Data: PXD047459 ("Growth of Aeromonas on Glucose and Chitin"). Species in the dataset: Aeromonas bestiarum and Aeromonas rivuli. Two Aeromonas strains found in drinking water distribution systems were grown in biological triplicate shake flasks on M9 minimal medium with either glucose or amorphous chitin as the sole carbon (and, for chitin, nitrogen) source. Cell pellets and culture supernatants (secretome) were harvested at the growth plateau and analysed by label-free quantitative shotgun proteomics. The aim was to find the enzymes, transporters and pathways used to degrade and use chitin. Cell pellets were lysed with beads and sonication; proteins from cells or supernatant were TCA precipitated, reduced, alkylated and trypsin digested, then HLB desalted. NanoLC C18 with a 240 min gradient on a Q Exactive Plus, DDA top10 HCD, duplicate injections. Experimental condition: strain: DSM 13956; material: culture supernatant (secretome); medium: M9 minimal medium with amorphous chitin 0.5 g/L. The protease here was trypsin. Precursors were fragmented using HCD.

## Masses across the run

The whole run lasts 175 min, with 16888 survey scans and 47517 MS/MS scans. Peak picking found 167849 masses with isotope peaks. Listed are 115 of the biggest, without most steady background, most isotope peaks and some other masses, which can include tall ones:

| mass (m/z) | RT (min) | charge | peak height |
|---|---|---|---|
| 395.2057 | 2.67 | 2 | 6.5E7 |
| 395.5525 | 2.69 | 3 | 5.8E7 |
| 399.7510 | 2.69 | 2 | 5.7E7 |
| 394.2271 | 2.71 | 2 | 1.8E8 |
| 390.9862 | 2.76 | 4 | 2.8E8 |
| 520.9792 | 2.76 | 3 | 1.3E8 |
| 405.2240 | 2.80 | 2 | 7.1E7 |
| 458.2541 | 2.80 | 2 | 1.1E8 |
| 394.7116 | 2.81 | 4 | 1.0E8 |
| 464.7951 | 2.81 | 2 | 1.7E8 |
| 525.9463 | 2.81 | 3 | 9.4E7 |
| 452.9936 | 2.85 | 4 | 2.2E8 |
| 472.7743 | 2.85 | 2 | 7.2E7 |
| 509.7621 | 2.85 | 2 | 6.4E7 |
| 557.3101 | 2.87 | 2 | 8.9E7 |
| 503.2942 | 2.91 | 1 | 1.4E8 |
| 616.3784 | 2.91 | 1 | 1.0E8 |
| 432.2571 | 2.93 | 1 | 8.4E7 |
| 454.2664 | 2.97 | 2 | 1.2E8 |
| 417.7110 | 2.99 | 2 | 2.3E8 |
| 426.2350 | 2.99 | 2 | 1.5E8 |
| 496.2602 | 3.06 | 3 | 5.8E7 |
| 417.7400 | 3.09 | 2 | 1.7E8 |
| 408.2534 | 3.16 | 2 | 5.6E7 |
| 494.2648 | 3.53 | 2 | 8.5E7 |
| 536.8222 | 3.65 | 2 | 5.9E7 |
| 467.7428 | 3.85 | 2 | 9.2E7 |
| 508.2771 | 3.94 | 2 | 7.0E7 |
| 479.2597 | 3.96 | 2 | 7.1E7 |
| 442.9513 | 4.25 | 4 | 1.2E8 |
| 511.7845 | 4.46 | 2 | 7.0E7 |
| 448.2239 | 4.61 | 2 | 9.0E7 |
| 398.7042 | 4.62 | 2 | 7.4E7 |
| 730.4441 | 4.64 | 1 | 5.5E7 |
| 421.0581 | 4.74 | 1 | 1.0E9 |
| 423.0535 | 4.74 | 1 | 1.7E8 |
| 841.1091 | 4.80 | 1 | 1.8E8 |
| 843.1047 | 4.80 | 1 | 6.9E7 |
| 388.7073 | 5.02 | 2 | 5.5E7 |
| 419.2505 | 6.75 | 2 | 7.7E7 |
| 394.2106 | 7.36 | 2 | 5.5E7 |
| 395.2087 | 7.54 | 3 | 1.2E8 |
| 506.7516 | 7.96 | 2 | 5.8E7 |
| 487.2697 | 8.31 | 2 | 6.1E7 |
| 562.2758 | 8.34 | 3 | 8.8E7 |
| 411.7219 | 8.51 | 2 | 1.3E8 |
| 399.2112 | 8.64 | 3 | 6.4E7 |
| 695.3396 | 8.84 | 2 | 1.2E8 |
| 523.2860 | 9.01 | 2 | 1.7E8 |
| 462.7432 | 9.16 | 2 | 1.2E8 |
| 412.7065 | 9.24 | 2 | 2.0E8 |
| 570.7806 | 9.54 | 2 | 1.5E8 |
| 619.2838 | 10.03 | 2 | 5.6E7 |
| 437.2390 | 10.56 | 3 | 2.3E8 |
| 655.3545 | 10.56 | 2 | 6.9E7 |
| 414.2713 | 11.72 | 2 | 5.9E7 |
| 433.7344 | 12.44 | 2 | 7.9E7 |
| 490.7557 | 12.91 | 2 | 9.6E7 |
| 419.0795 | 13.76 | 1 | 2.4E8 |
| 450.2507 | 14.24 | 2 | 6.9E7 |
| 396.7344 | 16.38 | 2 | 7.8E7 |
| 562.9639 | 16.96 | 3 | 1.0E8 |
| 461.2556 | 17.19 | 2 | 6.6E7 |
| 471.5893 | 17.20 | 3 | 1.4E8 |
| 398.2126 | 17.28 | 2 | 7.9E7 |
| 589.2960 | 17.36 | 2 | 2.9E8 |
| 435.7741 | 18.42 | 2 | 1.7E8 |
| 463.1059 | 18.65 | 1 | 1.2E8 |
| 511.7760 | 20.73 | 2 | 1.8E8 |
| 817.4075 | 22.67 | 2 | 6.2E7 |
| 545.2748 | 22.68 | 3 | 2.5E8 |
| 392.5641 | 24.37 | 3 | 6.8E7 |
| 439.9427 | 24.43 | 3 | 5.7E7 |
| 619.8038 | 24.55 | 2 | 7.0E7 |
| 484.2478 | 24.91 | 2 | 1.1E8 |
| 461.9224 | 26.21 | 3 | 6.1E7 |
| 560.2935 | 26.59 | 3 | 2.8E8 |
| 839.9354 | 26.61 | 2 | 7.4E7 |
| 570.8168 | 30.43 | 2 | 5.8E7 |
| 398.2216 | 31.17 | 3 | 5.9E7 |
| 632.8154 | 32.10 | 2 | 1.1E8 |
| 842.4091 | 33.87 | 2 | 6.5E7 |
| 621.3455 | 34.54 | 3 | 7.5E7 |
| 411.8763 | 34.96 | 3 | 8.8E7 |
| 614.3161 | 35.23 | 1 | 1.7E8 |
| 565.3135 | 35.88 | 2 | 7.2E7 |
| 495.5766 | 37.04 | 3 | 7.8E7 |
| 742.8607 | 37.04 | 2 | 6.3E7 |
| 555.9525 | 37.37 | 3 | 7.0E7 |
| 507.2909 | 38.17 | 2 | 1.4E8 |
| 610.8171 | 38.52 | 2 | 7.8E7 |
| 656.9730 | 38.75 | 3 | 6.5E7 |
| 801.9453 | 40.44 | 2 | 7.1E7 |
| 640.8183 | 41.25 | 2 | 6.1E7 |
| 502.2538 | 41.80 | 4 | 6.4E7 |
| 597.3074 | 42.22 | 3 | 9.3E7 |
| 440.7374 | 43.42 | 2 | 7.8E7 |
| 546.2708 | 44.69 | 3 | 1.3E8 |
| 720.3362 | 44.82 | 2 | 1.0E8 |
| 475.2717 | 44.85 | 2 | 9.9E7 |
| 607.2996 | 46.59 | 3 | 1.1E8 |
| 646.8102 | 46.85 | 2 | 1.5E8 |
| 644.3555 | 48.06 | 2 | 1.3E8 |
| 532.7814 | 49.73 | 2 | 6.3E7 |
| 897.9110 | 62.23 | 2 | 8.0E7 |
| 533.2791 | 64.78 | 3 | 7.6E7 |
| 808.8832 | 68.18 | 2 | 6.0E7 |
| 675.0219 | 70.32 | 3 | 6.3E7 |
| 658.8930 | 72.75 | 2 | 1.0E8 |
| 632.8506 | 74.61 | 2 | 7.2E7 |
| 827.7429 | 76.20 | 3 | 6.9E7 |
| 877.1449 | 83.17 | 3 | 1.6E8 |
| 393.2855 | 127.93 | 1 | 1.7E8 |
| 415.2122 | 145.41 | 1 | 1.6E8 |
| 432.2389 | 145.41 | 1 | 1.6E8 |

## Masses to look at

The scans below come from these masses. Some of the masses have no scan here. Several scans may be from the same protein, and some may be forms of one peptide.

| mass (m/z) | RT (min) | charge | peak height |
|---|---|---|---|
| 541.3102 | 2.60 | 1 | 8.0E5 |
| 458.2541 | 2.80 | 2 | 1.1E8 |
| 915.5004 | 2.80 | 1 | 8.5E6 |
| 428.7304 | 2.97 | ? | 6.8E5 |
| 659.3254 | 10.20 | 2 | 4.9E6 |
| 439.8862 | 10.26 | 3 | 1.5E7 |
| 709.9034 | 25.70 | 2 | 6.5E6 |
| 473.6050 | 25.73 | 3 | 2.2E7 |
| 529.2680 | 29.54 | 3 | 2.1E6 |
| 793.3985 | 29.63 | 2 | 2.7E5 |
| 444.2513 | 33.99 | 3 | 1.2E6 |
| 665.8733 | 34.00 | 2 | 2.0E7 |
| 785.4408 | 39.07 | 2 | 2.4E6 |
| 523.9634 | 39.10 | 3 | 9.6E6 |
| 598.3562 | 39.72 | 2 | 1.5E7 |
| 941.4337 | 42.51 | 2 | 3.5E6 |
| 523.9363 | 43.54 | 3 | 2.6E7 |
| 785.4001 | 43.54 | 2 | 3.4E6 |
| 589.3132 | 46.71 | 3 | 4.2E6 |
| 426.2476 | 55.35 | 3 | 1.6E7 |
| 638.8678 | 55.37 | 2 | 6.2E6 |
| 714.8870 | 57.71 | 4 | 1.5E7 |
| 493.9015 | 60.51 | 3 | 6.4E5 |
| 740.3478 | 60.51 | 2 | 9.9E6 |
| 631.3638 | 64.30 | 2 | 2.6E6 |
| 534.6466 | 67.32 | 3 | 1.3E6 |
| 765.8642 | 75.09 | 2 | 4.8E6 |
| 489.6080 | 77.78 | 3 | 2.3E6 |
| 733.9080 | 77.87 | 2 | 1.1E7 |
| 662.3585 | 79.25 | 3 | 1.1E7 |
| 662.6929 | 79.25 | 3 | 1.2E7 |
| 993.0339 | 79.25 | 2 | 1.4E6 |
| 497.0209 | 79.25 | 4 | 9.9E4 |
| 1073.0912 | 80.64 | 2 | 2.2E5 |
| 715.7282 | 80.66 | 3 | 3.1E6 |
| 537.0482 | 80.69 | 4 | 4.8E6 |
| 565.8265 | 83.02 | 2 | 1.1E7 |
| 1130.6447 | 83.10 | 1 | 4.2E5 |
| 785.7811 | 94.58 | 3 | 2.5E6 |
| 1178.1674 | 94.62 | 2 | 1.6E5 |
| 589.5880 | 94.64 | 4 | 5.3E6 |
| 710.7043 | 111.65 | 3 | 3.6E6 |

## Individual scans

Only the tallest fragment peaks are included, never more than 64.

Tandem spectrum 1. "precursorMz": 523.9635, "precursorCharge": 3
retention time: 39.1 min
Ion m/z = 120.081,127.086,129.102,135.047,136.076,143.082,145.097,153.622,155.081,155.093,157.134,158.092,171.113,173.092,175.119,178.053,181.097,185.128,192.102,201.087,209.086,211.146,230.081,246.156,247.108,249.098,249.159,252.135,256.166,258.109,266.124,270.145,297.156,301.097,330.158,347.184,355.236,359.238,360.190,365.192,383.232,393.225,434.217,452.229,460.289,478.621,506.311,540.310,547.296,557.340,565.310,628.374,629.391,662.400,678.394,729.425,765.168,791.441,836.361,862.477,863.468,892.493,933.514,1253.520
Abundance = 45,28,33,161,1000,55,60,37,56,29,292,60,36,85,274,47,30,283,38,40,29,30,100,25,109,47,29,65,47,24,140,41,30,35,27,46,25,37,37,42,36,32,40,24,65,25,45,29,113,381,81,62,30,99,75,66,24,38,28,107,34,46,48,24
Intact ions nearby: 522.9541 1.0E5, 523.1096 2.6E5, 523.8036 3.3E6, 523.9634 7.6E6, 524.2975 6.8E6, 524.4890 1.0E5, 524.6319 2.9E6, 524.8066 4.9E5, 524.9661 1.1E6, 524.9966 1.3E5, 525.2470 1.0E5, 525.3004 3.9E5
Candidate: HQVSILYTAPTAIR (99%)
From: Acetyl-coenzyme A synthetase (acs, A0AAW7I4T9, Aeromonas bestiarum)
Fragment ions:
imm Y	136.076
TA-CO internal	145.097
TA-H2O internal	155.081
AI-CO internal	157.134
y(1)-NH3+	158.092
TA internal	173.092
y(1)+	175.119
AI internal	185.128
b(2)-NH3+	249.098
TAP-H2O internal	252.135
b(2)+	266.124
TAP internal	270.145
b(3)-H2O+	347.184
y(3)+	359.238
b(3)+	365.192
PTAI internal	383.232
b(4)-H2O+	434.217
b(4)+	452.229
y(4)+	460.289
y(5)-NH3+	540.310
b(5)-H2O+	547.296
y(5)+	557.340
b(5)+	565.310
y(6)+	628.374
b(6)+	678.394
y(7)+	729.425
y(8)+	892.493

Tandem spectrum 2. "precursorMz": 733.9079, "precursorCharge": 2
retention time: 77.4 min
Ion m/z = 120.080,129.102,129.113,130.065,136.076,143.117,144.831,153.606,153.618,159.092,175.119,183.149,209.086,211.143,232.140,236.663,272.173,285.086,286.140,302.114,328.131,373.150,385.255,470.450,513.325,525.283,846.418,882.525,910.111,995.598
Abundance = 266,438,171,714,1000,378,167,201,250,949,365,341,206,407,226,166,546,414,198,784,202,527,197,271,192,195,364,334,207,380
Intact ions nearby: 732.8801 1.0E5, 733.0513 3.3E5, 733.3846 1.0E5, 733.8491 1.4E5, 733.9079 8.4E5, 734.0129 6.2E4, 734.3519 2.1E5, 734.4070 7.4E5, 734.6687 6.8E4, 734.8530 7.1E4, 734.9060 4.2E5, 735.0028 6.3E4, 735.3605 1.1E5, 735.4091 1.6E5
Candidate: WDAVLQLQQLPR (95%)
From: Small ribosomal subunit protein uS14 (rpsN, A0AAP4JEZ1, Aeromonas bestiarum)
Fragment ions:
imm R	129.113
imm W	159.092
y(1)+	175.119
y(2)+	272.173
DAV internal	286.140
b(2)+	302.114
b(3)+	373.150
y(3)+	385.255
y(8)+	995.598

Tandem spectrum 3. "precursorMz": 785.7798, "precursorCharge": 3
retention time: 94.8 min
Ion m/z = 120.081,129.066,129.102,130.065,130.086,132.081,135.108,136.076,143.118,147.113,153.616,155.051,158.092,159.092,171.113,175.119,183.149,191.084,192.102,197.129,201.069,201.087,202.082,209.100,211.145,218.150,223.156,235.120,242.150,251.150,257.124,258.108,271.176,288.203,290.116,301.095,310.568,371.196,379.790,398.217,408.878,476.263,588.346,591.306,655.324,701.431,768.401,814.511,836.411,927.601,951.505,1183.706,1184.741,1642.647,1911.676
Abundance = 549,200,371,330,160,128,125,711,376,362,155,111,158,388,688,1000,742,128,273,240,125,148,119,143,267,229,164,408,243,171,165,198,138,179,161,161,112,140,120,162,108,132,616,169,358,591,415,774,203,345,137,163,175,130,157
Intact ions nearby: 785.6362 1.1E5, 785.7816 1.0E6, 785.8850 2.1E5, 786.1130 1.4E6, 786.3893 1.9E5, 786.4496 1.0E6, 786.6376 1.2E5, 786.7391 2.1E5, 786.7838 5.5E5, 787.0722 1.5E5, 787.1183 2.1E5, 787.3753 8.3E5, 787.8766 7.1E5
Candidate: LGAEFHIPHGLANALLISNVIR (99%)
From: Aldehyde-alcohol dehydrogenase (adhE, A0AAP4JCA6, Aeromonas bestiarum)
Fragment ions:
imm F	120.081
GA internal	129.066
a(2)+	143.118
y(1)-NH3+	158.092
b(2)+	171.113
y(1)+	175.119
IP-CO internal	183.149
AE internal	201.087
SN internal	202.082
IP internal	211.145
HI-CO internal	223.156
PH internal	235.120
b(3)+	242.150
HI internal	251.150
ANA internal	257.124
GAE internal	258.108
y(2)-NH3+	271.176
y(2)+	288.203
b(4)+	371.196
FHI internal	398.217
PHGLA internal	476.263
y(5)+	588.346
b(6)+	655.324
y(6)+	701.431
b(7)+	768.401
y(7)+	814.511
y(8)+	927.601
y(11)+	1183.706

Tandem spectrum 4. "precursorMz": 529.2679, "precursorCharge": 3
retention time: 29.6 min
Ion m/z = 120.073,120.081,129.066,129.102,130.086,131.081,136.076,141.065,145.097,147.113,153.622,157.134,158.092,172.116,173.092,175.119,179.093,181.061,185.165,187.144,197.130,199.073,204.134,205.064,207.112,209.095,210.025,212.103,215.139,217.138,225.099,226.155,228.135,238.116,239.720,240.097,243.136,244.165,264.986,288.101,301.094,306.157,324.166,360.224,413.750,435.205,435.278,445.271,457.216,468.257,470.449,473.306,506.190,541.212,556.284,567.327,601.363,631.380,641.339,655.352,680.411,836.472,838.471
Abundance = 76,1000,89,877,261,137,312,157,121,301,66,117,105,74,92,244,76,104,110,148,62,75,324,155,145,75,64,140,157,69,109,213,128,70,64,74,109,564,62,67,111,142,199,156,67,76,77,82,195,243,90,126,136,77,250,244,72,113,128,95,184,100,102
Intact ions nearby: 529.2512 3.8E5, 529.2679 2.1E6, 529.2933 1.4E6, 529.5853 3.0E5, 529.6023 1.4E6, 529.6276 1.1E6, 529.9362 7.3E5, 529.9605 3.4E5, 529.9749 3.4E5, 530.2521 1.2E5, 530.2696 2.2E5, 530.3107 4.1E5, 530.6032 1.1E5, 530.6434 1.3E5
Candidate: M(+15.99)GTAEIESALVSHPK (99%)
From: Acetyl-coenzyme A synthetase (acs, A0AAW7I4T9, Aeromonas bestiarum)
Fragment ions:
y(1)-H2O+	129.102
y(1)-NH3+	130.086
b(2)-CH4SO+	141.065
y(1)+	147.113
b(2)+	205.064
y(2)-H2O+	226.155
y(2)+	244.165
b(3)-H2O+	288.101
VSH-H2O internal	306.157
VSH internal	324.166
y(4)+	468.257
b(5)+	506.190
y(5)+	567.327
y(6)+	680.411
y(8)+	838.471

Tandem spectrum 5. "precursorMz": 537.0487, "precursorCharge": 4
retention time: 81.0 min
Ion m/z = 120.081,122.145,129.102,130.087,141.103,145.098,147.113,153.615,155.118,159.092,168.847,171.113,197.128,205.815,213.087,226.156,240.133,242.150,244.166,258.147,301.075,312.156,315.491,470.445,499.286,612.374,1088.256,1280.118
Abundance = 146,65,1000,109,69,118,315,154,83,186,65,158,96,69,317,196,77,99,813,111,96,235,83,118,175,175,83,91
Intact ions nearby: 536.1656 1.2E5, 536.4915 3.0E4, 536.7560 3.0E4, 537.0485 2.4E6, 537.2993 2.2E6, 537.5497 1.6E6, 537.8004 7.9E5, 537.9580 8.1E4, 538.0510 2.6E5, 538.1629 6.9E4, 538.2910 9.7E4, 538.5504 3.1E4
Candidate: KEIGAIATPDVIHWAEGLPK (90%)
From: Acetyl-coenzyme A synthetase (acs, A0AAW7I4T9, Aeromonas bestiarum)
Fragment ions:
y(1)-H2O+	129.102
y(1)-NH3+	130.087
y(1)+	147.113
imm W	159.092
y(2)-H2O+	226.156
b(2)-H2O+	240.133
IGA internal	242.150
y(2)+	244.166
b(2)+	258.147
PDV internal	312.156
b(5)+	499.286
b(6)+	612.374

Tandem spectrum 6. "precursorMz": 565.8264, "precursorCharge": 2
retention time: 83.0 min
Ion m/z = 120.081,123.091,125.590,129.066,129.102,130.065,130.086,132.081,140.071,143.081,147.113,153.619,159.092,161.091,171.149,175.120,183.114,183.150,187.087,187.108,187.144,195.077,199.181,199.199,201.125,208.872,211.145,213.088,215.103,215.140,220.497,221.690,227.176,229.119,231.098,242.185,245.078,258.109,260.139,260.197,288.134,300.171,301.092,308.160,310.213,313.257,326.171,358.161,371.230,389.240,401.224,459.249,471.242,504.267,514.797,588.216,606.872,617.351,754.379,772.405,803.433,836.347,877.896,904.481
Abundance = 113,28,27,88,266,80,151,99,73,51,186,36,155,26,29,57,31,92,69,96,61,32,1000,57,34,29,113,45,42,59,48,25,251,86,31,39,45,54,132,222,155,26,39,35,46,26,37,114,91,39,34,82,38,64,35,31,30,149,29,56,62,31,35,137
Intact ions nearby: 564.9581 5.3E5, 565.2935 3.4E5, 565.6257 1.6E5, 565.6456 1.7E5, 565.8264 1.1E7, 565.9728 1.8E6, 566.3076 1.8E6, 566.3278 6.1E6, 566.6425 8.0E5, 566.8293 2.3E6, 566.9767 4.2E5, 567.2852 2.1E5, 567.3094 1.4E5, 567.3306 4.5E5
Candidate: LLTWLDELK (99%)
From: Aldehyde-alcohol dehydrogenase (adhE, A0AAP4JCA6, Aeromonas bestiarum)
Fragment ions:
y(1)-H2O+	129.102
y(1)-NH3+	130.086
y(1)+	147.113
imm W	159.092
LT-CO internal	187.144
a(2)+	199.181
LD-CO internal	201.125
LT internal	215.140
b(2)+	227.176
LD internal	229.119
y(2)-H2O+	242.185
DE internal	245.078
TW-CO internal	260.139
y(2)+	260.197
TW internal	288.134
y(5)-H2O++	300.171
b(3)-H2O+	310.213
LDE internal	358.161
y(3)-H2O+	371.230
y(3)+	389.240
LDEL internal	471.242
y(4)+	504.267
y(5)+	617.351
y(6)+	803.433
y(7)+	904.481

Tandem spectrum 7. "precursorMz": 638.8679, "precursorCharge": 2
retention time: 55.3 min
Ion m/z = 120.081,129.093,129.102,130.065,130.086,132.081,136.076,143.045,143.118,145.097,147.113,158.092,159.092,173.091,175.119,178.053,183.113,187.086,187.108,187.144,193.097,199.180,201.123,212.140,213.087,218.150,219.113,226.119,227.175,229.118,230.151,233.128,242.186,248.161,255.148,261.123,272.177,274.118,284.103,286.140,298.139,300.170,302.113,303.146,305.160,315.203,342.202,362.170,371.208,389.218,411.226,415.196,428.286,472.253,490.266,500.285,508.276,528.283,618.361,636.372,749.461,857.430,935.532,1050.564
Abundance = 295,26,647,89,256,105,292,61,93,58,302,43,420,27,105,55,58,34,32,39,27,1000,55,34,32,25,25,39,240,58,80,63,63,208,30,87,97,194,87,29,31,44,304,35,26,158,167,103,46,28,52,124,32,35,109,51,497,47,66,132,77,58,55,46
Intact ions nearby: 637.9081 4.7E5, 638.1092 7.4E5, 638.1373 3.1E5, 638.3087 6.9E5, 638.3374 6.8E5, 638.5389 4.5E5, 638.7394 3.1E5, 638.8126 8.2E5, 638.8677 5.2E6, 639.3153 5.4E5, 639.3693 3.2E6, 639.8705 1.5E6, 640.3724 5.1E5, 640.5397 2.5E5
Candidate: ILDWIKPYTK (99%)
From: Acetyl-coenzyme A synthetase (acs, A0AAW7I4T9, Aeromonas bestiarum)
Fragment ions:
y(1)-H2O+	129.102
y(1)-NH3+	130.086
imm Y	136.076
y(1)+	147.113
imm W	159.092
a(2)+	199.180
LD-CO internal	201.123
b(2)+	227.175
LD internal	229.118
y(2)-H2O+	230.151
PY-CO internal	233.128
IK internal	242.186
y(2)+	248.161
PY internal	261.123
WI-CO internal	272.177
DW-CO internal	274.118
WI internal	300.170
DW internal	302.113
b(3)+	342.202
PYT internal	362.170
KPY internal	389.218
y(3)+	411.226
LDW internal	415.196
y(4)-H2O+	490.266
a(4)+	500.285
y(4)+	508.276
b(4)+	528.283
y(5)-H2O+	618.361
y(5)+	636.372
y(6)+	749.461
y(7)+	935.532
y(8)+	1050.564

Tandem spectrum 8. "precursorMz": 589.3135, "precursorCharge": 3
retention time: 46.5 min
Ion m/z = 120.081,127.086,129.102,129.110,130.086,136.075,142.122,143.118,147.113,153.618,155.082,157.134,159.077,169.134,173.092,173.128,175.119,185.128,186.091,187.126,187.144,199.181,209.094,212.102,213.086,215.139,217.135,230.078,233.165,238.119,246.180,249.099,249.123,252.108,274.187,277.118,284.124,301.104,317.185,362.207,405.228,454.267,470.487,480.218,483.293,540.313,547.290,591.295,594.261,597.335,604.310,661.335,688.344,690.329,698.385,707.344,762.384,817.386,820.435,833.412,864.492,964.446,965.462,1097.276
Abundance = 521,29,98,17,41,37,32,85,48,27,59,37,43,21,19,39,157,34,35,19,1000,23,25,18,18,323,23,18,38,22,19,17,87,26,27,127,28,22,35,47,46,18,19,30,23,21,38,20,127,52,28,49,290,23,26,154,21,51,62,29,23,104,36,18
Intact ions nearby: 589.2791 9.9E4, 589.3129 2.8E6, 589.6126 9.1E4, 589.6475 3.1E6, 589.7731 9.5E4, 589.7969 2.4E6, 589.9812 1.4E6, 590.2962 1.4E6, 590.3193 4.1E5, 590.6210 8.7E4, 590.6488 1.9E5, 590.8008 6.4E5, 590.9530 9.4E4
Candidate: HNDINLILATGGPGM(+15.99)VK (70%) / HNDINLILATGGP(+15.99)GMVK (20%)
From: Aldehyde-alcohol dehydrogenase (adhE, A0AAP4JCA6, Aeromonas bestiarum)
Fragment ions for the first candidate:
y(1)-H2O+	129.102
y(1)-NH3+	130.086
y(1)+	147.113
y(2)+	246.180
b(2)+	252.108
b(4)+	480.218
y(5)-CH4SO+	483.293
y(6)-CH4SO+	540.313
y(5)+	547.290
b(5)+	594.261
y(7)-CH4SO+	597.335
y(6)+	604.310
y(7)+	661.335
y(8)-CH4SO+	698.385
b(6)+	707.344
y(8)+	762.384
b(7)+	820.435
y(9)+	833.412
Likely also present: TLFEPGEMVR, charge 2, m/z 589.80; its peaks: y(1)+ 175.119, b(2)+ 215.139, y(2)+ 274.187, b(3)+ 362.207, y(3)+ 405.228, y(6)+ 688.344, y(7)+ 817.386, y(8)+ 964.446

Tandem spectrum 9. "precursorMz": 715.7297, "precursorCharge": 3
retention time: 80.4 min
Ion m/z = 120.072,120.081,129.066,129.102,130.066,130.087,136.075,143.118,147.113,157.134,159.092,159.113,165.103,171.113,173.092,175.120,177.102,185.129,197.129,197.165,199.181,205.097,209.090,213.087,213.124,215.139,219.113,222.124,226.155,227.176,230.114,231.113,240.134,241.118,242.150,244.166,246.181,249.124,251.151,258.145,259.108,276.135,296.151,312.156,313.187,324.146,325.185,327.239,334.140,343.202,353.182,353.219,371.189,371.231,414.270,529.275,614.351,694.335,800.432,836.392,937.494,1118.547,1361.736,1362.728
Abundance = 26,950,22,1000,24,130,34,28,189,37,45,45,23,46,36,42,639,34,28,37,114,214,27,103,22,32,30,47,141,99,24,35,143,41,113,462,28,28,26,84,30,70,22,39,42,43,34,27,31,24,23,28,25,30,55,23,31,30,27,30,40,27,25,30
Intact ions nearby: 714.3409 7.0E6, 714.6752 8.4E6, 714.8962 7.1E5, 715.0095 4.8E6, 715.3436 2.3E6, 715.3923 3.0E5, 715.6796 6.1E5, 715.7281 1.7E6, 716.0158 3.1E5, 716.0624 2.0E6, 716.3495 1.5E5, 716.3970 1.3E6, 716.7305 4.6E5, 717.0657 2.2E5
The same neutral mass as scan 5, in a different charge state. The peaks in common include that scan's b(2)+, y(1)+ and y(2)+.
Candidate: KEIGAIATPDVIHWAEGLPK (90%)
From: Acetyl-coenzyme A synthetase (acs, A0AAW7I4T9, Aeromonas bestiarum)
Fragment ions:
y(1)-H2O+	129.102
y(1)-NH3+	130.087
y(1)+	147.113
imm W	159.092
y(2)-H2O+	226.155
b(2)-H2O+	240.134
b(2)-NH3+	241.118
IGA internal	242.150
y(2)+	244.166
b(2)+	258.145
PDV internal	312.156
GAIA internal	313.187
b(3)-H2O+	353.219
b(3)+	371.231
y(4)+	414.270
y(6)+	614.351
y(7)+	800.432
y(8)+	937.494

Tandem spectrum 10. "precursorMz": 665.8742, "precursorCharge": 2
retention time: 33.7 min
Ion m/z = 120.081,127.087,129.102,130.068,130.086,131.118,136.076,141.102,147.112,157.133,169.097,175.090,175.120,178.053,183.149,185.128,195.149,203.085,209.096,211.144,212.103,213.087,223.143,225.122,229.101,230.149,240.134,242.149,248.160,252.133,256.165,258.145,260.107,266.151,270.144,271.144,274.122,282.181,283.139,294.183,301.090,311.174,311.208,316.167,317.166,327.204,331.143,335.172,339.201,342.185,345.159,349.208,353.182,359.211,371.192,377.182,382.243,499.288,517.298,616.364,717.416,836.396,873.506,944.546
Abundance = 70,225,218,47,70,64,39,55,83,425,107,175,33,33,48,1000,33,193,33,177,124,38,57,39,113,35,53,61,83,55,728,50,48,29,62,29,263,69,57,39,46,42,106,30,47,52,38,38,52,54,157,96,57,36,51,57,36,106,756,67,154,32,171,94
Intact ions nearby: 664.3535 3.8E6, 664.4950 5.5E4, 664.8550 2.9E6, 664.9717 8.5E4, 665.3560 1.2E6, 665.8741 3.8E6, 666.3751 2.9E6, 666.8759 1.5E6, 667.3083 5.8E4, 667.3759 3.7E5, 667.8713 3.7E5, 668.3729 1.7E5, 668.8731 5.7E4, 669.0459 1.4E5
Candidate: IAAMAGVTVPATTK (99%)
From: Aldehyde-alcohol dehydrogenase (adhE, A0AAP4JCA6, Aeromonas bestiarum)
Fragment ions:
y(1)-H2O+	129.102
y(1)-NH3+	130.086
PA-CO internal	141.102
y(1)+	147.112
a(2)+	157.133
PA internal	169.097
AM-CO internal	175.090
b(2)+	185.128
AM internal	203.085
y(2)-H2O+	230.149
GVT-H2O internal	240.134
y(2)+	248.160
PAT-H2O internal	252.133
b(3)+	256.165
GVT internal	258.145
MAG internal	260.107
PAT internal	270.144
AAM internal	274.122
AMAG internal	331.143
AAMA internal	345.159
y(3)+	349.208
y(7)++	359.211
PATT internal	371.192
y(5)-H2O+	499.288
y(5)+	517.298
y(6)+	616.364
y(7)+	717.416
y(9)+	873.506
y(10)+	944.546

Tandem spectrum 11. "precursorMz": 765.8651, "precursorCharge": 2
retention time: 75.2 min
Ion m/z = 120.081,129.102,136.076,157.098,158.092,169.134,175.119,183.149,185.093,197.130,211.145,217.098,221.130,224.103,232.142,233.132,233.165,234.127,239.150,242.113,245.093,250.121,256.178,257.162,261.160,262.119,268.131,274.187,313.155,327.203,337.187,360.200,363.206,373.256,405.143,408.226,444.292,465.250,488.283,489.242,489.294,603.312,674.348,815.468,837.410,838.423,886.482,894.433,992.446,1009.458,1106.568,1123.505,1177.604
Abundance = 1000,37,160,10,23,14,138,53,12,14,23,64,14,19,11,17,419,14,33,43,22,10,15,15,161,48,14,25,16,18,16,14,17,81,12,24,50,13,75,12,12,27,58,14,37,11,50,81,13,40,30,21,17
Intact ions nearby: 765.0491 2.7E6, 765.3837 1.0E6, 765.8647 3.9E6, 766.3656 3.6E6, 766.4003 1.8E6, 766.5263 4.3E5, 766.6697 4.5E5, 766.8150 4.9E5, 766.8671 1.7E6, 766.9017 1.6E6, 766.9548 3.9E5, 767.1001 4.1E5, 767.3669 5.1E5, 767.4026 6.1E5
Candidate: FLFNN(+0.98)GYADDVVR (99%)
From: Aldehyde-alcohol dehydrogenase (adhE, A0AAP4JCA6, Aeromonas bestiarum)
Fragment ions:
imm F	120.081
imm Y	136.076
y(1)-NH3+	158.092
y(1)+	175.119
a(2)+	233.165
y(2)-H2O+	256.178
y(2)-NH3+	257.162
b(2)+	261.160
FN internal	262.119
y(2)+	274.187
y(3)+	373.256
b(3)+	408.226
y(4)+	488.283
y(5)+	603.312
y(6)+	674.348
y(7)+	837.410
y(8)+	894.433
y(9)+	1009.458
y(10)+	1123.505

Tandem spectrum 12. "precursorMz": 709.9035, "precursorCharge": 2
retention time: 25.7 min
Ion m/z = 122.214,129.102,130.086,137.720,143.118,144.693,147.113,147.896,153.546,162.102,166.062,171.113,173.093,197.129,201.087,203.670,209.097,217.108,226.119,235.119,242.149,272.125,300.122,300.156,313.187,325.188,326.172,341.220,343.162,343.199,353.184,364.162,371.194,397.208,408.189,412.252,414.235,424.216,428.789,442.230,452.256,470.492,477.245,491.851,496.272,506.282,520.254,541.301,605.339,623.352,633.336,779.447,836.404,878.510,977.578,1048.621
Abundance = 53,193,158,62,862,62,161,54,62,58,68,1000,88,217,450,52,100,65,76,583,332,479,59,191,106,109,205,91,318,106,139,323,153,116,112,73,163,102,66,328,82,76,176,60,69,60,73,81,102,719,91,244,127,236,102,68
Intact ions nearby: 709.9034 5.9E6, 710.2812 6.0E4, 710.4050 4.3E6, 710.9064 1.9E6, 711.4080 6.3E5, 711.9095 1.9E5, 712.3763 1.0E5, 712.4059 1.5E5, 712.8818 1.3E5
Candidate: VAEAAVVGVPHEIK (99%)
From: Acetyl-coenzyme A synthetase (acs, A0AAW7I4T9, Aeromonas bestiarum)
Fragment ions:
y(1)-H2O+	129.102
y(1)-NH3+	130.086
a(2)+	143.118
y(1)+	147.113
b(2)+	171.113
AE-CO internal	173.093
VP internal	197.129
AE internal	201.087
PH internal	235.119
AAV internal	242.149
AEA internal	272.125
b(3)+	300.156
AAVV internal	341.220
AEAA internal	343.162
a(4)+	343.199
b(4)-H2O+	353.184
PHE internal	364.162
b(4)+	371.194
a(5)+	414.235
b(5)-H2O+	424.216
b(5)+	442.230
PHEI internal	477.245
b(6)+	541.301
y(5)-H2O+	605.339
y(5)+	623.352
y(7)+	779.447
y(8)+	878.510
y(9)+	977.578
y(10)+	1048.621

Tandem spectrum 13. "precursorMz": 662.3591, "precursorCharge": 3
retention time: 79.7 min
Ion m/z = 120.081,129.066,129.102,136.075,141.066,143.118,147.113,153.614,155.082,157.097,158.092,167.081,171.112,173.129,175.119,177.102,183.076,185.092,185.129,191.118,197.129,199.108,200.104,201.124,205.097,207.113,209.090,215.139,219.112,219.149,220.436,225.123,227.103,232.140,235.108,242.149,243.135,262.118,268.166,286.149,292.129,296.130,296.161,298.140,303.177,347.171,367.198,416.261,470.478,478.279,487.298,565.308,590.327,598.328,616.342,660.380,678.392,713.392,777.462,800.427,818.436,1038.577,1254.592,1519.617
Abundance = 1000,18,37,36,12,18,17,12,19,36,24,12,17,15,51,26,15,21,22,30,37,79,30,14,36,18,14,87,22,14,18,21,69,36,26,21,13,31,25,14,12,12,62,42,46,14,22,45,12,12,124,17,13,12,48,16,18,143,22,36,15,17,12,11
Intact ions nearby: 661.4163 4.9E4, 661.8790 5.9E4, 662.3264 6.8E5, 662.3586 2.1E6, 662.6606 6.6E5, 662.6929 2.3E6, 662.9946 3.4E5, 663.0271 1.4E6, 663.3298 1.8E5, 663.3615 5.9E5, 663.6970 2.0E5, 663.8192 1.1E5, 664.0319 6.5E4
Candidate: IGAVHSIVFGGFSPEALAGR (99%)
From: Acetyl-coenzyme A synthetase (acs, A0AAW7I4T9, Aeromonas bestiarum)
Fragment ions:
imm F	120.081
GA internal	129.066
a(2)+	143.118
SP-CO internal	157.097
y(1)-NH3+	158.092
SP-H2O internal	167.081
b(2)+	171.112
SI-CO internal	173.129
y(1)+	175.119
FG-CO internal	177.102
SP internal	185.092
AL internal	185.129
PE-CO internal	199.108
SI internal	201.124
FG internal	205.097
FS-CO internal	207.113
PE-H2O internal	209.090
PE internal	227.103
y(2)+	232.140
FS internal	235.108
b(3)+	242.149
FGG internal	262.118
y(3)-NH3+	286.149
GFS internal	292.129
PEA internal	298.140
y(3)+	303.177
y(4)+	416.261
b(5)+	478.279
y(5)+	487.298
b(6)+	565.308
y(6)-H2O+	598.328
y(6)+	616.342
b(7)-H2O+	660.380
b(7)+	678.392
y(7)+	713.392
b(8)+	777.462
y(8)+	800.427
b(11)+	1038.577

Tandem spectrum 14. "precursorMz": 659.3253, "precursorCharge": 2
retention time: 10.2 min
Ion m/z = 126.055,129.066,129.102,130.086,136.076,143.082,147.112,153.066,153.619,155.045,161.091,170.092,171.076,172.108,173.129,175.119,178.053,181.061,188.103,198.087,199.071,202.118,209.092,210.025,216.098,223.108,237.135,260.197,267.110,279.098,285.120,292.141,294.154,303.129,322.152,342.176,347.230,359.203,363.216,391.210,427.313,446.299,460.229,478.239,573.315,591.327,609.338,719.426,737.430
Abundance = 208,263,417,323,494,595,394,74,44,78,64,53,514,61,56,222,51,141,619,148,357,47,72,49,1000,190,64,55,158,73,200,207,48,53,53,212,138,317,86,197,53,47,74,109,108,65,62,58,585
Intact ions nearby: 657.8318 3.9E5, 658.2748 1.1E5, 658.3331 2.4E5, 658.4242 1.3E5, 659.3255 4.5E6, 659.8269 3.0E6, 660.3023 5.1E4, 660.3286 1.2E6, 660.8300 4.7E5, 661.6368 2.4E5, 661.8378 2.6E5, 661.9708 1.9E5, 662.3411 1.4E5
Candidate: NTSYDPGHVSIK (98%)
From: Acetyl-coenzyme A synthetase (acs, A0AAW7I4T9, Aeromonas bestiarum)
Fragment ions:
y(1)-H2O+	129.102
y(1)-NH3+	130.086
imm Y	136.076
y(1)+	147.112
a(2)+	188.103
b(2)-H2O+	198.087
b(2)-NH3+	199.071
b(2)+	216.098
HV internal	237.135
y(2)+	260.197
YD internal	279.098
b(3)-H2O+	285.120
PGH internal	292.141
GHV internal	294.154
b(3)+	303.129
y(3)+	347.230
PGHV internal	391.210
y(4)+	446.299
PGHVS internal	478.239
PGHVSI internal	591.327
y(7)-H2O+	719.426
y(7)+	737.430

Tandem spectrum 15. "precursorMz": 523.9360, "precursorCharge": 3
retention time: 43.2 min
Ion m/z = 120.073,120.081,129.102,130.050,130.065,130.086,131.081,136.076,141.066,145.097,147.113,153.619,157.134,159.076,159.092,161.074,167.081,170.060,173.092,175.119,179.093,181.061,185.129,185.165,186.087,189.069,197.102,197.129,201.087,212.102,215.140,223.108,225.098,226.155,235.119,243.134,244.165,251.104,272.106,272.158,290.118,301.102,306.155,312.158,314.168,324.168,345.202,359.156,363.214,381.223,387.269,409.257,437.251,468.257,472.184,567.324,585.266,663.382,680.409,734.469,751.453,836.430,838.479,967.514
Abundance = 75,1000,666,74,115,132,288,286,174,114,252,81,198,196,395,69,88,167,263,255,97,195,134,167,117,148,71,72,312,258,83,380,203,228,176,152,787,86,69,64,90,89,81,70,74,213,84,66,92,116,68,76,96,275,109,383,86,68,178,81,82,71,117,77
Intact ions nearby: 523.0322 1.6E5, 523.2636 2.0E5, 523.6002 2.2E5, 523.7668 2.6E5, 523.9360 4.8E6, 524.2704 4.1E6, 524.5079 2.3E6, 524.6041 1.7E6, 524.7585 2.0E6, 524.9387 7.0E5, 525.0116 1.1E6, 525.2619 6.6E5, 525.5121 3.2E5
Compared with scan 4, this peptide measures about 16.00 Da lighter. The peaks in common include scan 4's y(1)+, y(2)+, y(4)+, y(5)+, y(6)+ and y(8)+. Shifted by that mass: scan 4's b(2)+ to 189.069.
Candidate: MGTAEIESALVSHPK (99%)
From: Acetyl-coenzyme A synthetase (acs, A0AAW7I4T9, Aeromonas bestiarum)
Fragment ions:
y(1)-H2O+	129.102
y(1)-NH3+	130.086
y(1)+	147.113
a(2)+	161.074
b(2)+	189.069
y(2)-H2O+	226.155
y(2)+	244.165
b(3)-H2O+	272.106
SAL internal	272.158
b(3)+	290.118
VSH-H2O internal	306.155
VSH internal	324.168
GTAE internal	359.156
y(3)-H2O+	363.214
y(3)+	381.223
LVSH internal	437.251
y(4)+	468.257
b(5)-H2O+	472.184
y(5)+	567.324
b(6)-H2O+	585.266
y(6)-NH3+	663.382
y(6)+	680.409
y(7)+	751.453
y(8)+	838.479
y(9)+	967.514

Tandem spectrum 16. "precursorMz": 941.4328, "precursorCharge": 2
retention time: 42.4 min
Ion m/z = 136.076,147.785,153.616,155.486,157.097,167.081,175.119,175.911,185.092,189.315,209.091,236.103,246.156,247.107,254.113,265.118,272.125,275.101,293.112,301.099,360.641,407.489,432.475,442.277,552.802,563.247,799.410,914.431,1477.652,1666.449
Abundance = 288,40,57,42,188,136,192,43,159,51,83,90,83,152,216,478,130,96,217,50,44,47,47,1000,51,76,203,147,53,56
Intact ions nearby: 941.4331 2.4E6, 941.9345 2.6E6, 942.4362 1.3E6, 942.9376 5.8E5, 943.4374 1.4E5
Candidate: EYLPSSYQN(+0.98)GANDPVAR (75%)
From: Aldehyde-alcohol dehydrogenase (adhE, A0AAP4JCA6, Aeromonas bestiarum), if the peptide is right
Fragment ions:
imm Y	136.076
PS-CO internal	157.097
PS-H2O internal	167.081
y(1)+	175.119
PS internal	185.092
y(2)+	246.156
PSS-H2O internal	254.113
a(2)+	265.118
PSS internal	272.125
b(2)-H2O+	275.101
b(2)+	293.112
y(4)+	442.277
PSSYQ internal	563.247
y(8)+	799.410
y(9)+	914.431

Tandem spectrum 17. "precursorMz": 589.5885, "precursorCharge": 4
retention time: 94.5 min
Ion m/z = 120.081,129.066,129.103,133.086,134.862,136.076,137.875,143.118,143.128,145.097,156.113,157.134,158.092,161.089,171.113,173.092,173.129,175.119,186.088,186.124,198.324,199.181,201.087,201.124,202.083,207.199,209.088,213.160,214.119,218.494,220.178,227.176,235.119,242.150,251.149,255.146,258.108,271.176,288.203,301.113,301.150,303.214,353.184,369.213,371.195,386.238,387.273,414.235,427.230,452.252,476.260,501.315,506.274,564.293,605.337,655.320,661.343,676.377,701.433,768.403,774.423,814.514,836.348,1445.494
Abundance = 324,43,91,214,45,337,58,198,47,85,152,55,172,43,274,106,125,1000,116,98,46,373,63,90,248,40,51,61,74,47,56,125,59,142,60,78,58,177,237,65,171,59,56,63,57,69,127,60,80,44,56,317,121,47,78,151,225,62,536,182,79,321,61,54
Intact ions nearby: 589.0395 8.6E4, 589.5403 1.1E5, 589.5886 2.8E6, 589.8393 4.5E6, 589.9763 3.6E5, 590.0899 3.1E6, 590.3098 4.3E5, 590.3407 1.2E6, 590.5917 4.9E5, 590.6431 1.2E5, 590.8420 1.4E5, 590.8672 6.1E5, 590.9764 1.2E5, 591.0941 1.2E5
Same neutral mass as scan 3, in a different charge state and at about the same time. The peaks in common include scan 3's b(3)+, b(4)+, b(6)+, b(7)+, y(1)+, y(2)+, y(6)+ and y(7)+.
Candidate: LGAEFHIPHGLANALLISNVIR (99%)
From: Aldehyde-alcohol dehydrogenase (adhE, A0AAP4JCA6, Aeromonas bestiarum)
Fragment ions:
imm F	120.081
GA internal	129.066
a(2)+	143.118
y(1)-NH3+	158.092
b(2)+	171.113
AE-CO internal	173.092
IS-CO internal	173.129
y(1)+	175.119
AN internal	186.088
NV-CO internal	186.124
LL-CO internal	199.181
AE internal	201.087
IS internal	201.124
SN internal	202.083
VI internal	213.160
NV internal	214.119
LL internal	227.176
PH internal	235.119
b(3)+	242.150
HI internal	251.149
GAE internal	258.108
y(2)-NH3+	271.176
y(2)+	288.203
SNV internal	301.150
b(4)-H2O+	353.184
b(4)+	371.195
y(3)+	387.273
ISNV internal	414.235
PHGLA internal	476.260
y(4)+	501.315
b(6)+	655.320
y(6)+	701.433
b(7)+	768.403
y(7)+	814.514

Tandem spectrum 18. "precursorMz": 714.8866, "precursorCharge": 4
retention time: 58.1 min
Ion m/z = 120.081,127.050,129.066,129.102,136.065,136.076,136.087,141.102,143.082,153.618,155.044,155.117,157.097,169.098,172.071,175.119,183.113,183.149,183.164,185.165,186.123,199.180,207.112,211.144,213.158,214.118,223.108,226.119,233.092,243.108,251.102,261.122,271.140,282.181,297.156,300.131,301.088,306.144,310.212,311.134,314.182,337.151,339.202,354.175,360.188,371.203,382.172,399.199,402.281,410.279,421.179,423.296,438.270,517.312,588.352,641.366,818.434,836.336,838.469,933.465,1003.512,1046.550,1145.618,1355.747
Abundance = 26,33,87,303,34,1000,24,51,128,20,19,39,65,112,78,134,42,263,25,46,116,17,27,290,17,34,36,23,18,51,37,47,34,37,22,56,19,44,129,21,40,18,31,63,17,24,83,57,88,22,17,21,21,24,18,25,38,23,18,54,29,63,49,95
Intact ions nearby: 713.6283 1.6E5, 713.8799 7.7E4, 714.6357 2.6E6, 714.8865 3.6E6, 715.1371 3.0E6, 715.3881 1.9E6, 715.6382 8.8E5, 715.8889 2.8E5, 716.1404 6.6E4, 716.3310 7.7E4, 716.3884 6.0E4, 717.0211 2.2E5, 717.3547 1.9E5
Candidate: AAYSSGKPAIGVGAGNVPIVIDETADVKR at M+1 (85%)
From: Aldehyde-alcohol dehydrogenase (adhE, A0AAP4JCA6, Aeromonas bestiarum)
Fragment ions:
imm Y	136.076
b(2)+	143.082
y(1)+	175.119
GVG internal	214.118
AGN internal	243.108
GNV internal	271.140
PAI internal	282.181
GAGN internal	300.131
b(3)+	306.144
VPI internal	310.212
PAIG internal	339.202
SSGK internal	360.188
y(3)+	402.281
KPAI internal	410.279
PIVI internal	423.296
PAIGV internal	438.270
y(4)+	517.312
y(5)+	588.352
y(7)+	818.434
y(8)+	933.465
b(11)+	1003.512
y(9)+	1046.550
y(10)+	1145.618
y(12)+	1355.747

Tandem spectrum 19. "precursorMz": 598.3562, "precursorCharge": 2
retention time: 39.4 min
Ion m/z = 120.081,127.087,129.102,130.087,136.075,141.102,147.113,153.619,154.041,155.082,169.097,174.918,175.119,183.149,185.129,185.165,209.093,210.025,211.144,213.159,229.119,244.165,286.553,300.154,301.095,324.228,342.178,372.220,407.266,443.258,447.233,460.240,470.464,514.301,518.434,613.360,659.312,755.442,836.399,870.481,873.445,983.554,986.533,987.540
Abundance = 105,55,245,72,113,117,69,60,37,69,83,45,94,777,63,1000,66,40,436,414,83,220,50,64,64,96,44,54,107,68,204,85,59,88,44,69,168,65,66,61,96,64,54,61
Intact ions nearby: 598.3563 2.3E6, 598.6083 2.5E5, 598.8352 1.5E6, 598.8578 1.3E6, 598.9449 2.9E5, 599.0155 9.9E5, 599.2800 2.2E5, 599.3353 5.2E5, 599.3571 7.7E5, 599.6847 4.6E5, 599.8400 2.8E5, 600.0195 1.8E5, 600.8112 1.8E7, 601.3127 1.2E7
Candidate: LVLDAAVAAGAPK (99%)
From: Aldehyde-alcohol dehydrogenase (adhE, A0AAP4JCA6, Aeromonas bestiarum)
Fragment ions:
y(1)-H2O+	129.102
y(1)-NH3+	130.087
y(1)+	147.113
a(2)+	185.165
b(2)+	213.159
y(2)+	244.165
LDA internal	300.154
y(4)+	372.220
y(5)+	443.258
y(6)+	514.301
y(7)+	613.360
y(9)+	755.442
y(10)+	870.481
y(11)+	983.554

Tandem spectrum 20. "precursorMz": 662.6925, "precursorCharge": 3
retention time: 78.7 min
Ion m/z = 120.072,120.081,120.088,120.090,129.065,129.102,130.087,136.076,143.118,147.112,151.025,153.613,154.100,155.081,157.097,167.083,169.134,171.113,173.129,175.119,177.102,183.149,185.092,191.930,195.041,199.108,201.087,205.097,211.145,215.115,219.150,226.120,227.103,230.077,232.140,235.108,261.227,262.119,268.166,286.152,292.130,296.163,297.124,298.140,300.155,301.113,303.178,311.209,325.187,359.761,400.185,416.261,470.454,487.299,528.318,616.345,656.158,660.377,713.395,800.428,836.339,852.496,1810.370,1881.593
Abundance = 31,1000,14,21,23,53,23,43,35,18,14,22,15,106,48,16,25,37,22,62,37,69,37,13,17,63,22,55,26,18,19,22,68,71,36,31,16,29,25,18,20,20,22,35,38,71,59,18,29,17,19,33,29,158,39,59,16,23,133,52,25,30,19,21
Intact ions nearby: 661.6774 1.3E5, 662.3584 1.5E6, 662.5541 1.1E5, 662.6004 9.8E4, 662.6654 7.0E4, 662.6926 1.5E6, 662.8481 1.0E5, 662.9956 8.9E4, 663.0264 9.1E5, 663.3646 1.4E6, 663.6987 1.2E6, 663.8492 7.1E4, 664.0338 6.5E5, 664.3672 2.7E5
Candidate: IGAVHSIVFGGFSPEALAGR at M+1 (90%)
From: Acetyl-coenzyme A synthetase (acs, A0AAW7I4T9, Aeromonas bestiarum)
Fragment ions:
imm F	120.081
GA internal	129.065
a(2)+	143.118
SP-CO internal	157.097
SP-H2O internal	167.083
b(2)+	171.113
y(1)+	175.119
FG-CO internal	177.102
SP internal	185.092
PE-CO internal	199.108
EA internal	201.087
FG internal	205.097
y(2)-NH3+	215.115
PE internal	227.103
y(2)+	232.140
FS internal	235.108
FGG internal	262.119
y(3)-NH3+	286.152
GFS internal	292.130
PEA internal	298.140
y(3)+	303.178
y(4)+	416.261
y(5)+	487.299
y(6)+	616.345
b(7)-H2O+	660.377
y(7)+	713.395
y(8)+	800.428

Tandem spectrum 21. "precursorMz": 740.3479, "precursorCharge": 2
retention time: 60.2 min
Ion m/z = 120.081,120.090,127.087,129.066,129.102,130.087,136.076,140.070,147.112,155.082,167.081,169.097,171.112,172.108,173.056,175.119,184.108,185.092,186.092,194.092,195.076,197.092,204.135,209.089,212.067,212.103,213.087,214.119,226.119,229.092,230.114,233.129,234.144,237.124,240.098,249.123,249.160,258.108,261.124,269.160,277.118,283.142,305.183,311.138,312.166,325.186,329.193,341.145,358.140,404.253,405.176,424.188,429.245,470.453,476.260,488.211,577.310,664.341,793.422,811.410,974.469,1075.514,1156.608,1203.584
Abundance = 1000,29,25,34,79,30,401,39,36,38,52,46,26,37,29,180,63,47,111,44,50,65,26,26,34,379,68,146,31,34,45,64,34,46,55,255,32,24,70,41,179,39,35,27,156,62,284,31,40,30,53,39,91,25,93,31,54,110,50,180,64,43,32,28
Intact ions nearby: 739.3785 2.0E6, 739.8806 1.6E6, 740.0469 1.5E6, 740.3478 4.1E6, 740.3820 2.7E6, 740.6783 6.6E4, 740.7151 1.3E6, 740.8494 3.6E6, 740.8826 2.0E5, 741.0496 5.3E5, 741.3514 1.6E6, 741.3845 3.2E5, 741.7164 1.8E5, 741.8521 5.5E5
Candidate: FEQTYFSTFPGR (99%)
From: Acetyl-coenzyme A synthetase (acs, A0AAW7I4T9, Aeromonas bestiarum)
Fragment ions:
imm F	120.081
PG-CO internal	127.087
imm Y	136.076
PG internal	155.082
y(1)+	175.119
QT-H2O internal	212.103
QT internal	230.114
EQ-H2O internal	240.098
a(2)+	249.123
EQ internal	258.108
b(2)+	277.118
YF-CO internal	283.142
YF internal	311.138
y(3)-NH3+	312.166
y(3)+	329.193
b(3)+	405.176
y(4)+	476.260
b(4)-H2O+	488.211
y(5)+	577.310
y(6)+	664.341
y(7)+	811.410
y(8)+	974.469
y(9)+	1075.514
y(10)+	1203.584

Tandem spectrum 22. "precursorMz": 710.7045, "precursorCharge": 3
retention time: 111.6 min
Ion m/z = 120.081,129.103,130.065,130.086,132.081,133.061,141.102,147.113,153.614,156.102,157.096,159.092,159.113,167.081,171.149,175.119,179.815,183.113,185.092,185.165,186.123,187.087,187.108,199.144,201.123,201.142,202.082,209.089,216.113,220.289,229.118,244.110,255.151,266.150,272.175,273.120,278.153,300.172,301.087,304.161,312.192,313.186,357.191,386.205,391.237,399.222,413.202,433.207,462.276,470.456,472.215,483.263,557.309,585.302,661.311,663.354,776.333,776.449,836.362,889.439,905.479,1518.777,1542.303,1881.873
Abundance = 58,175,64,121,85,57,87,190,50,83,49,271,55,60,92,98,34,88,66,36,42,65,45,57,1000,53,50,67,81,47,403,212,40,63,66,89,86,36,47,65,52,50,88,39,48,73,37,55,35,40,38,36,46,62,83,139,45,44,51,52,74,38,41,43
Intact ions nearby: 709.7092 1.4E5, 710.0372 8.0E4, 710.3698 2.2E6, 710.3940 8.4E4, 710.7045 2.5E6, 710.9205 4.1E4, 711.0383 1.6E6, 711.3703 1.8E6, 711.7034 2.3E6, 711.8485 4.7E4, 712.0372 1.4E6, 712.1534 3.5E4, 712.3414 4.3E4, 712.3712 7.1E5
Candidate: DIIGWIDQPSVELSNALMK at M+1 (99%)
From: Aldehyde-alcohol dehydrogenase (adhE, A0AAP4JCA6, Aeromonas bestiarum)
Fragment ions:
y(1)-H2O+	129.103
y(1)-NH3+	130.086
y(1)+	147.113
PS-CO internal	157.096
imm W	159.092
SV-CO internal	159.113
PS-H2O internal	167.081
PS internal	185.092
SV internal	187.108
a(2)+	201.123
SN internal	202.082
GW-CO internal	216.113
b(2)+	229.118
GW internal	244.110
WI-CO internal	272.175
SNA internal	273.120
y(2)+	278.153
WI internal	300.172
IGW internal	357.191
LSNA internal	386.205
y(3)+	391.237
b(4)+	399.222
PSVE internal	413.202
y(4)+	462.276
a(5)+	557.309
b(5)+	585.302
y(6)+	663.354
y(8)+	905.479

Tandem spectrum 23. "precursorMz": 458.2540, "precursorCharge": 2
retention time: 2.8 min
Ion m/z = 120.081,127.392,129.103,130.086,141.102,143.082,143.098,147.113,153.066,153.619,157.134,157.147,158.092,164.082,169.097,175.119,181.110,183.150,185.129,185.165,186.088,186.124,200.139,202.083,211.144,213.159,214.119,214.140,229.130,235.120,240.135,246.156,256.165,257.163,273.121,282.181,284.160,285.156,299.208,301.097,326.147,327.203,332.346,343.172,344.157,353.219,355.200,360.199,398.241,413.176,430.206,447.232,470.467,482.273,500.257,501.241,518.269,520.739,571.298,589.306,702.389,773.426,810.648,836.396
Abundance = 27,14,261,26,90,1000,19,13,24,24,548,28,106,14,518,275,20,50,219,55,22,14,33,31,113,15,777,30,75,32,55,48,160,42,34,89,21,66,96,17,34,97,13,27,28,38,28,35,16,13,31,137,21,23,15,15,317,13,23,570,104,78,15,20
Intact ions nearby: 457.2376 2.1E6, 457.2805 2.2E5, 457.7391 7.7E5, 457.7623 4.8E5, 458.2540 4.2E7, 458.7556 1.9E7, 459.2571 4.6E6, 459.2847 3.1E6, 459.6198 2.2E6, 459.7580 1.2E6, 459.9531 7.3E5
Candidate: AAALAASNAR (99%)
From: Aldehyde-alcohol dehydrogenase (adhE, A0AAP4JCA6, Aeromonas bestiarum)
Fragment ions:
b(2)+	143.082
AL-CO internal	157.134
y(1)-NH3+	158.092
y(1)+	175.119
AL internal	185.129
NA internal	186.088
a(3)+	186.124
SN internal	202.083
b(3)+	214.119
y(2)-NH3+	229.130
y(2)+	246.156
AAL internal	256.165
ASN internal	273.121
a(4)+	299.208
b(4)+	327.203
y(3)-NH3+	343.172
AASN internal	344.157
y(3)+	360.199
b(5)+	398.241
y(4)-NH3+	430.206
y(4)+	447.232
y(5)-H2O+	500.257
y(5)-NH3+	501.241
y(5)+	518.269
y(6)-H2O+	571.298
y(6)+	589.306
y(7)+	702.389
y(8)+	773.426

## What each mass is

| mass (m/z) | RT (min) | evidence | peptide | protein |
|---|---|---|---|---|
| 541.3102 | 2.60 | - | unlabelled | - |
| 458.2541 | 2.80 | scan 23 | AAALAASNAR | adhE |
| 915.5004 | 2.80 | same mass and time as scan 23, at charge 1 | AAALAASNAR | adhE |
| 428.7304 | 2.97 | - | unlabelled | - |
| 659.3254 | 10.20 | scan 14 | NTSYDPGHVSIK | acs |
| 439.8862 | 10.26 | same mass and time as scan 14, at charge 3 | NTSYDPGHVSIK | acs |
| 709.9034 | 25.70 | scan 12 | VAEAAVVGVPHEIK | acs |
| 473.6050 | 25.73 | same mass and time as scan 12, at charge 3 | VAEAAVVGVPHEIK | acs |
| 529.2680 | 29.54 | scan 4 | M(+15.99)GTAEIESALVSHPK | acs |
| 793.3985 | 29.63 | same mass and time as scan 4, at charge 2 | M(+15.99)GTAEIESALVSHPK | acs |
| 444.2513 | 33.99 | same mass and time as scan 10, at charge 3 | IAAMAGVTVPATTK | adhE |
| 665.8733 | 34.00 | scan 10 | IAAMAGVTVPATTK | adhE |
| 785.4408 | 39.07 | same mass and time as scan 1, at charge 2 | HQVSILYTAPTAIR | acs |
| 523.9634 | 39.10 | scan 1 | HQVSILYTAPTAIR | acs |
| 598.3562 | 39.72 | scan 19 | LVLDAAVAAGAPK | adhE |
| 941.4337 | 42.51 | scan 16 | EYLPSSYQN(+0.98)GANDPVAR (uncertain) | adhE, if the peptide is right |
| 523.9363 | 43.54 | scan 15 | MGTAEIESALVSHPK | acs |
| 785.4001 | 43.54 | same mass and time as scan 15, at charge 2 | MGTAEIESALVSHPK | acs |
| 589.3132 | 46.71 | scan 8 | HNDINLILATGGPGM(+15.99)VK (site uncertain) | adhE |
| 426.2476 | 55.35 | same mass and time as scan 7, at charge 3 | ILDWIKPYTK | acs |
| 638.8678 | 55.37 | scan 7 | ILDWIKPYTK | acs |
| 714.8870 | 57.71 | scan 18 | AAYSSGKPAIGVGAGNVPIVIDETADVKR at M+1 | adhE |
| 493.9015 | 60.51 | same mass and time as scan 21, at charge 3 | FEQTYFSTFPGR | acs |
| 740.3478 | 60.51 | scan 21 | FEQTYFSTFPGR | acs |
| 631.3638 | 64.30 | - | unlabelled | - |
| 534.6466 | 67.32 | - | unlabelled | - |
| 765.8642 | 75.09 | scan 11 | FLFNN(+0.98)GYADDVVR | adhE |
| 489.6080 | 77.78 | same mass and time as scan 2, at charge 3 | WDAVLQLQQLPR | rpsN |
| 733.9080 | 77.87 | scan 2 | WDAVLQLQQLPR | rpsN |
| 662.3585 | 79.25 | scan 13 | IGAVHSIVFGGFSPEALAGR | acs |
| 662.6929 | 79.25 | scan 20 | IGAVHSIVFGGFSPEALAGR at M+1 | acs |
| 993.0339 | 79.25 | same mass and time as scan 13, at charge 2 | IGAVHSIVFGGFSPEALAGR | acs |
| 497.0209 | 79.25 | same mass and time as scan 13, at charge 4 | IGAVHSIVFGGFSPEALAGR | acs |
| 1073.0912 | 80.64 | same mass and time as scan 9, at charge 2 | KEIGAIATPDVIHWAEGLPK | acs |
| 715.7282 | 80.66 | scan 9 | KEIGAIATPDVIHWAEGLPK | acs |
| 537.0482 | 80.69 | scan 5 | KEIGAIATPDVIHWAEGLPK | acs |
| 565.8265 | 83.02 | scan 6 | LLTWLDELK | adhE |
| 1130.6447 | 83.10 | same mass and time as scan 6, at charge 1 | LLTWLDELK | adhE |
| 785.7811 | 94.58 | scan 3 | LGAEFHIPHGLANALLISNVIR | adhE |
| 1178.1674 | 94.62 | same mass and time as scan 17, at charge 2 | LGAEFHIPHGLANALLISNVIR | adhE |
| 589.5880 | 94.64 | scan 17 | LGAEFHIPHGLANALLISNVIR | adhE |
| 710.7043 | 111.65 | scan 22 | DIIGWIDQPSVELSNALMK at M+1 | adhE |

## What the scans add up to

- Scans 1, 4, 5, 7, 9, 12, 13, 14, 15, 20 and 21: 8 peptides of Acetyl-coenzyme A synthetase (acs, A0AAW7I4T9, Aeromonas bestiarum). These scans cover residues 45-54, 57-68, 155-174, 348-361, 483-494, 526-554 and 584-603 of its 648 residues.
- Scans 3, 6, 8, 10, 11, 17, 18, 19, 22 and 23: 9 peptides of Aldehyde-alcohol dehydrogenase (adhE, A0AAP4JCA6, Aeromonas bestiarum). These scans cover residues 37-46, 152-229, 304-317, 487-499, 727-748 and 796-804 of its 891 residues. Scan 16 may belong here too.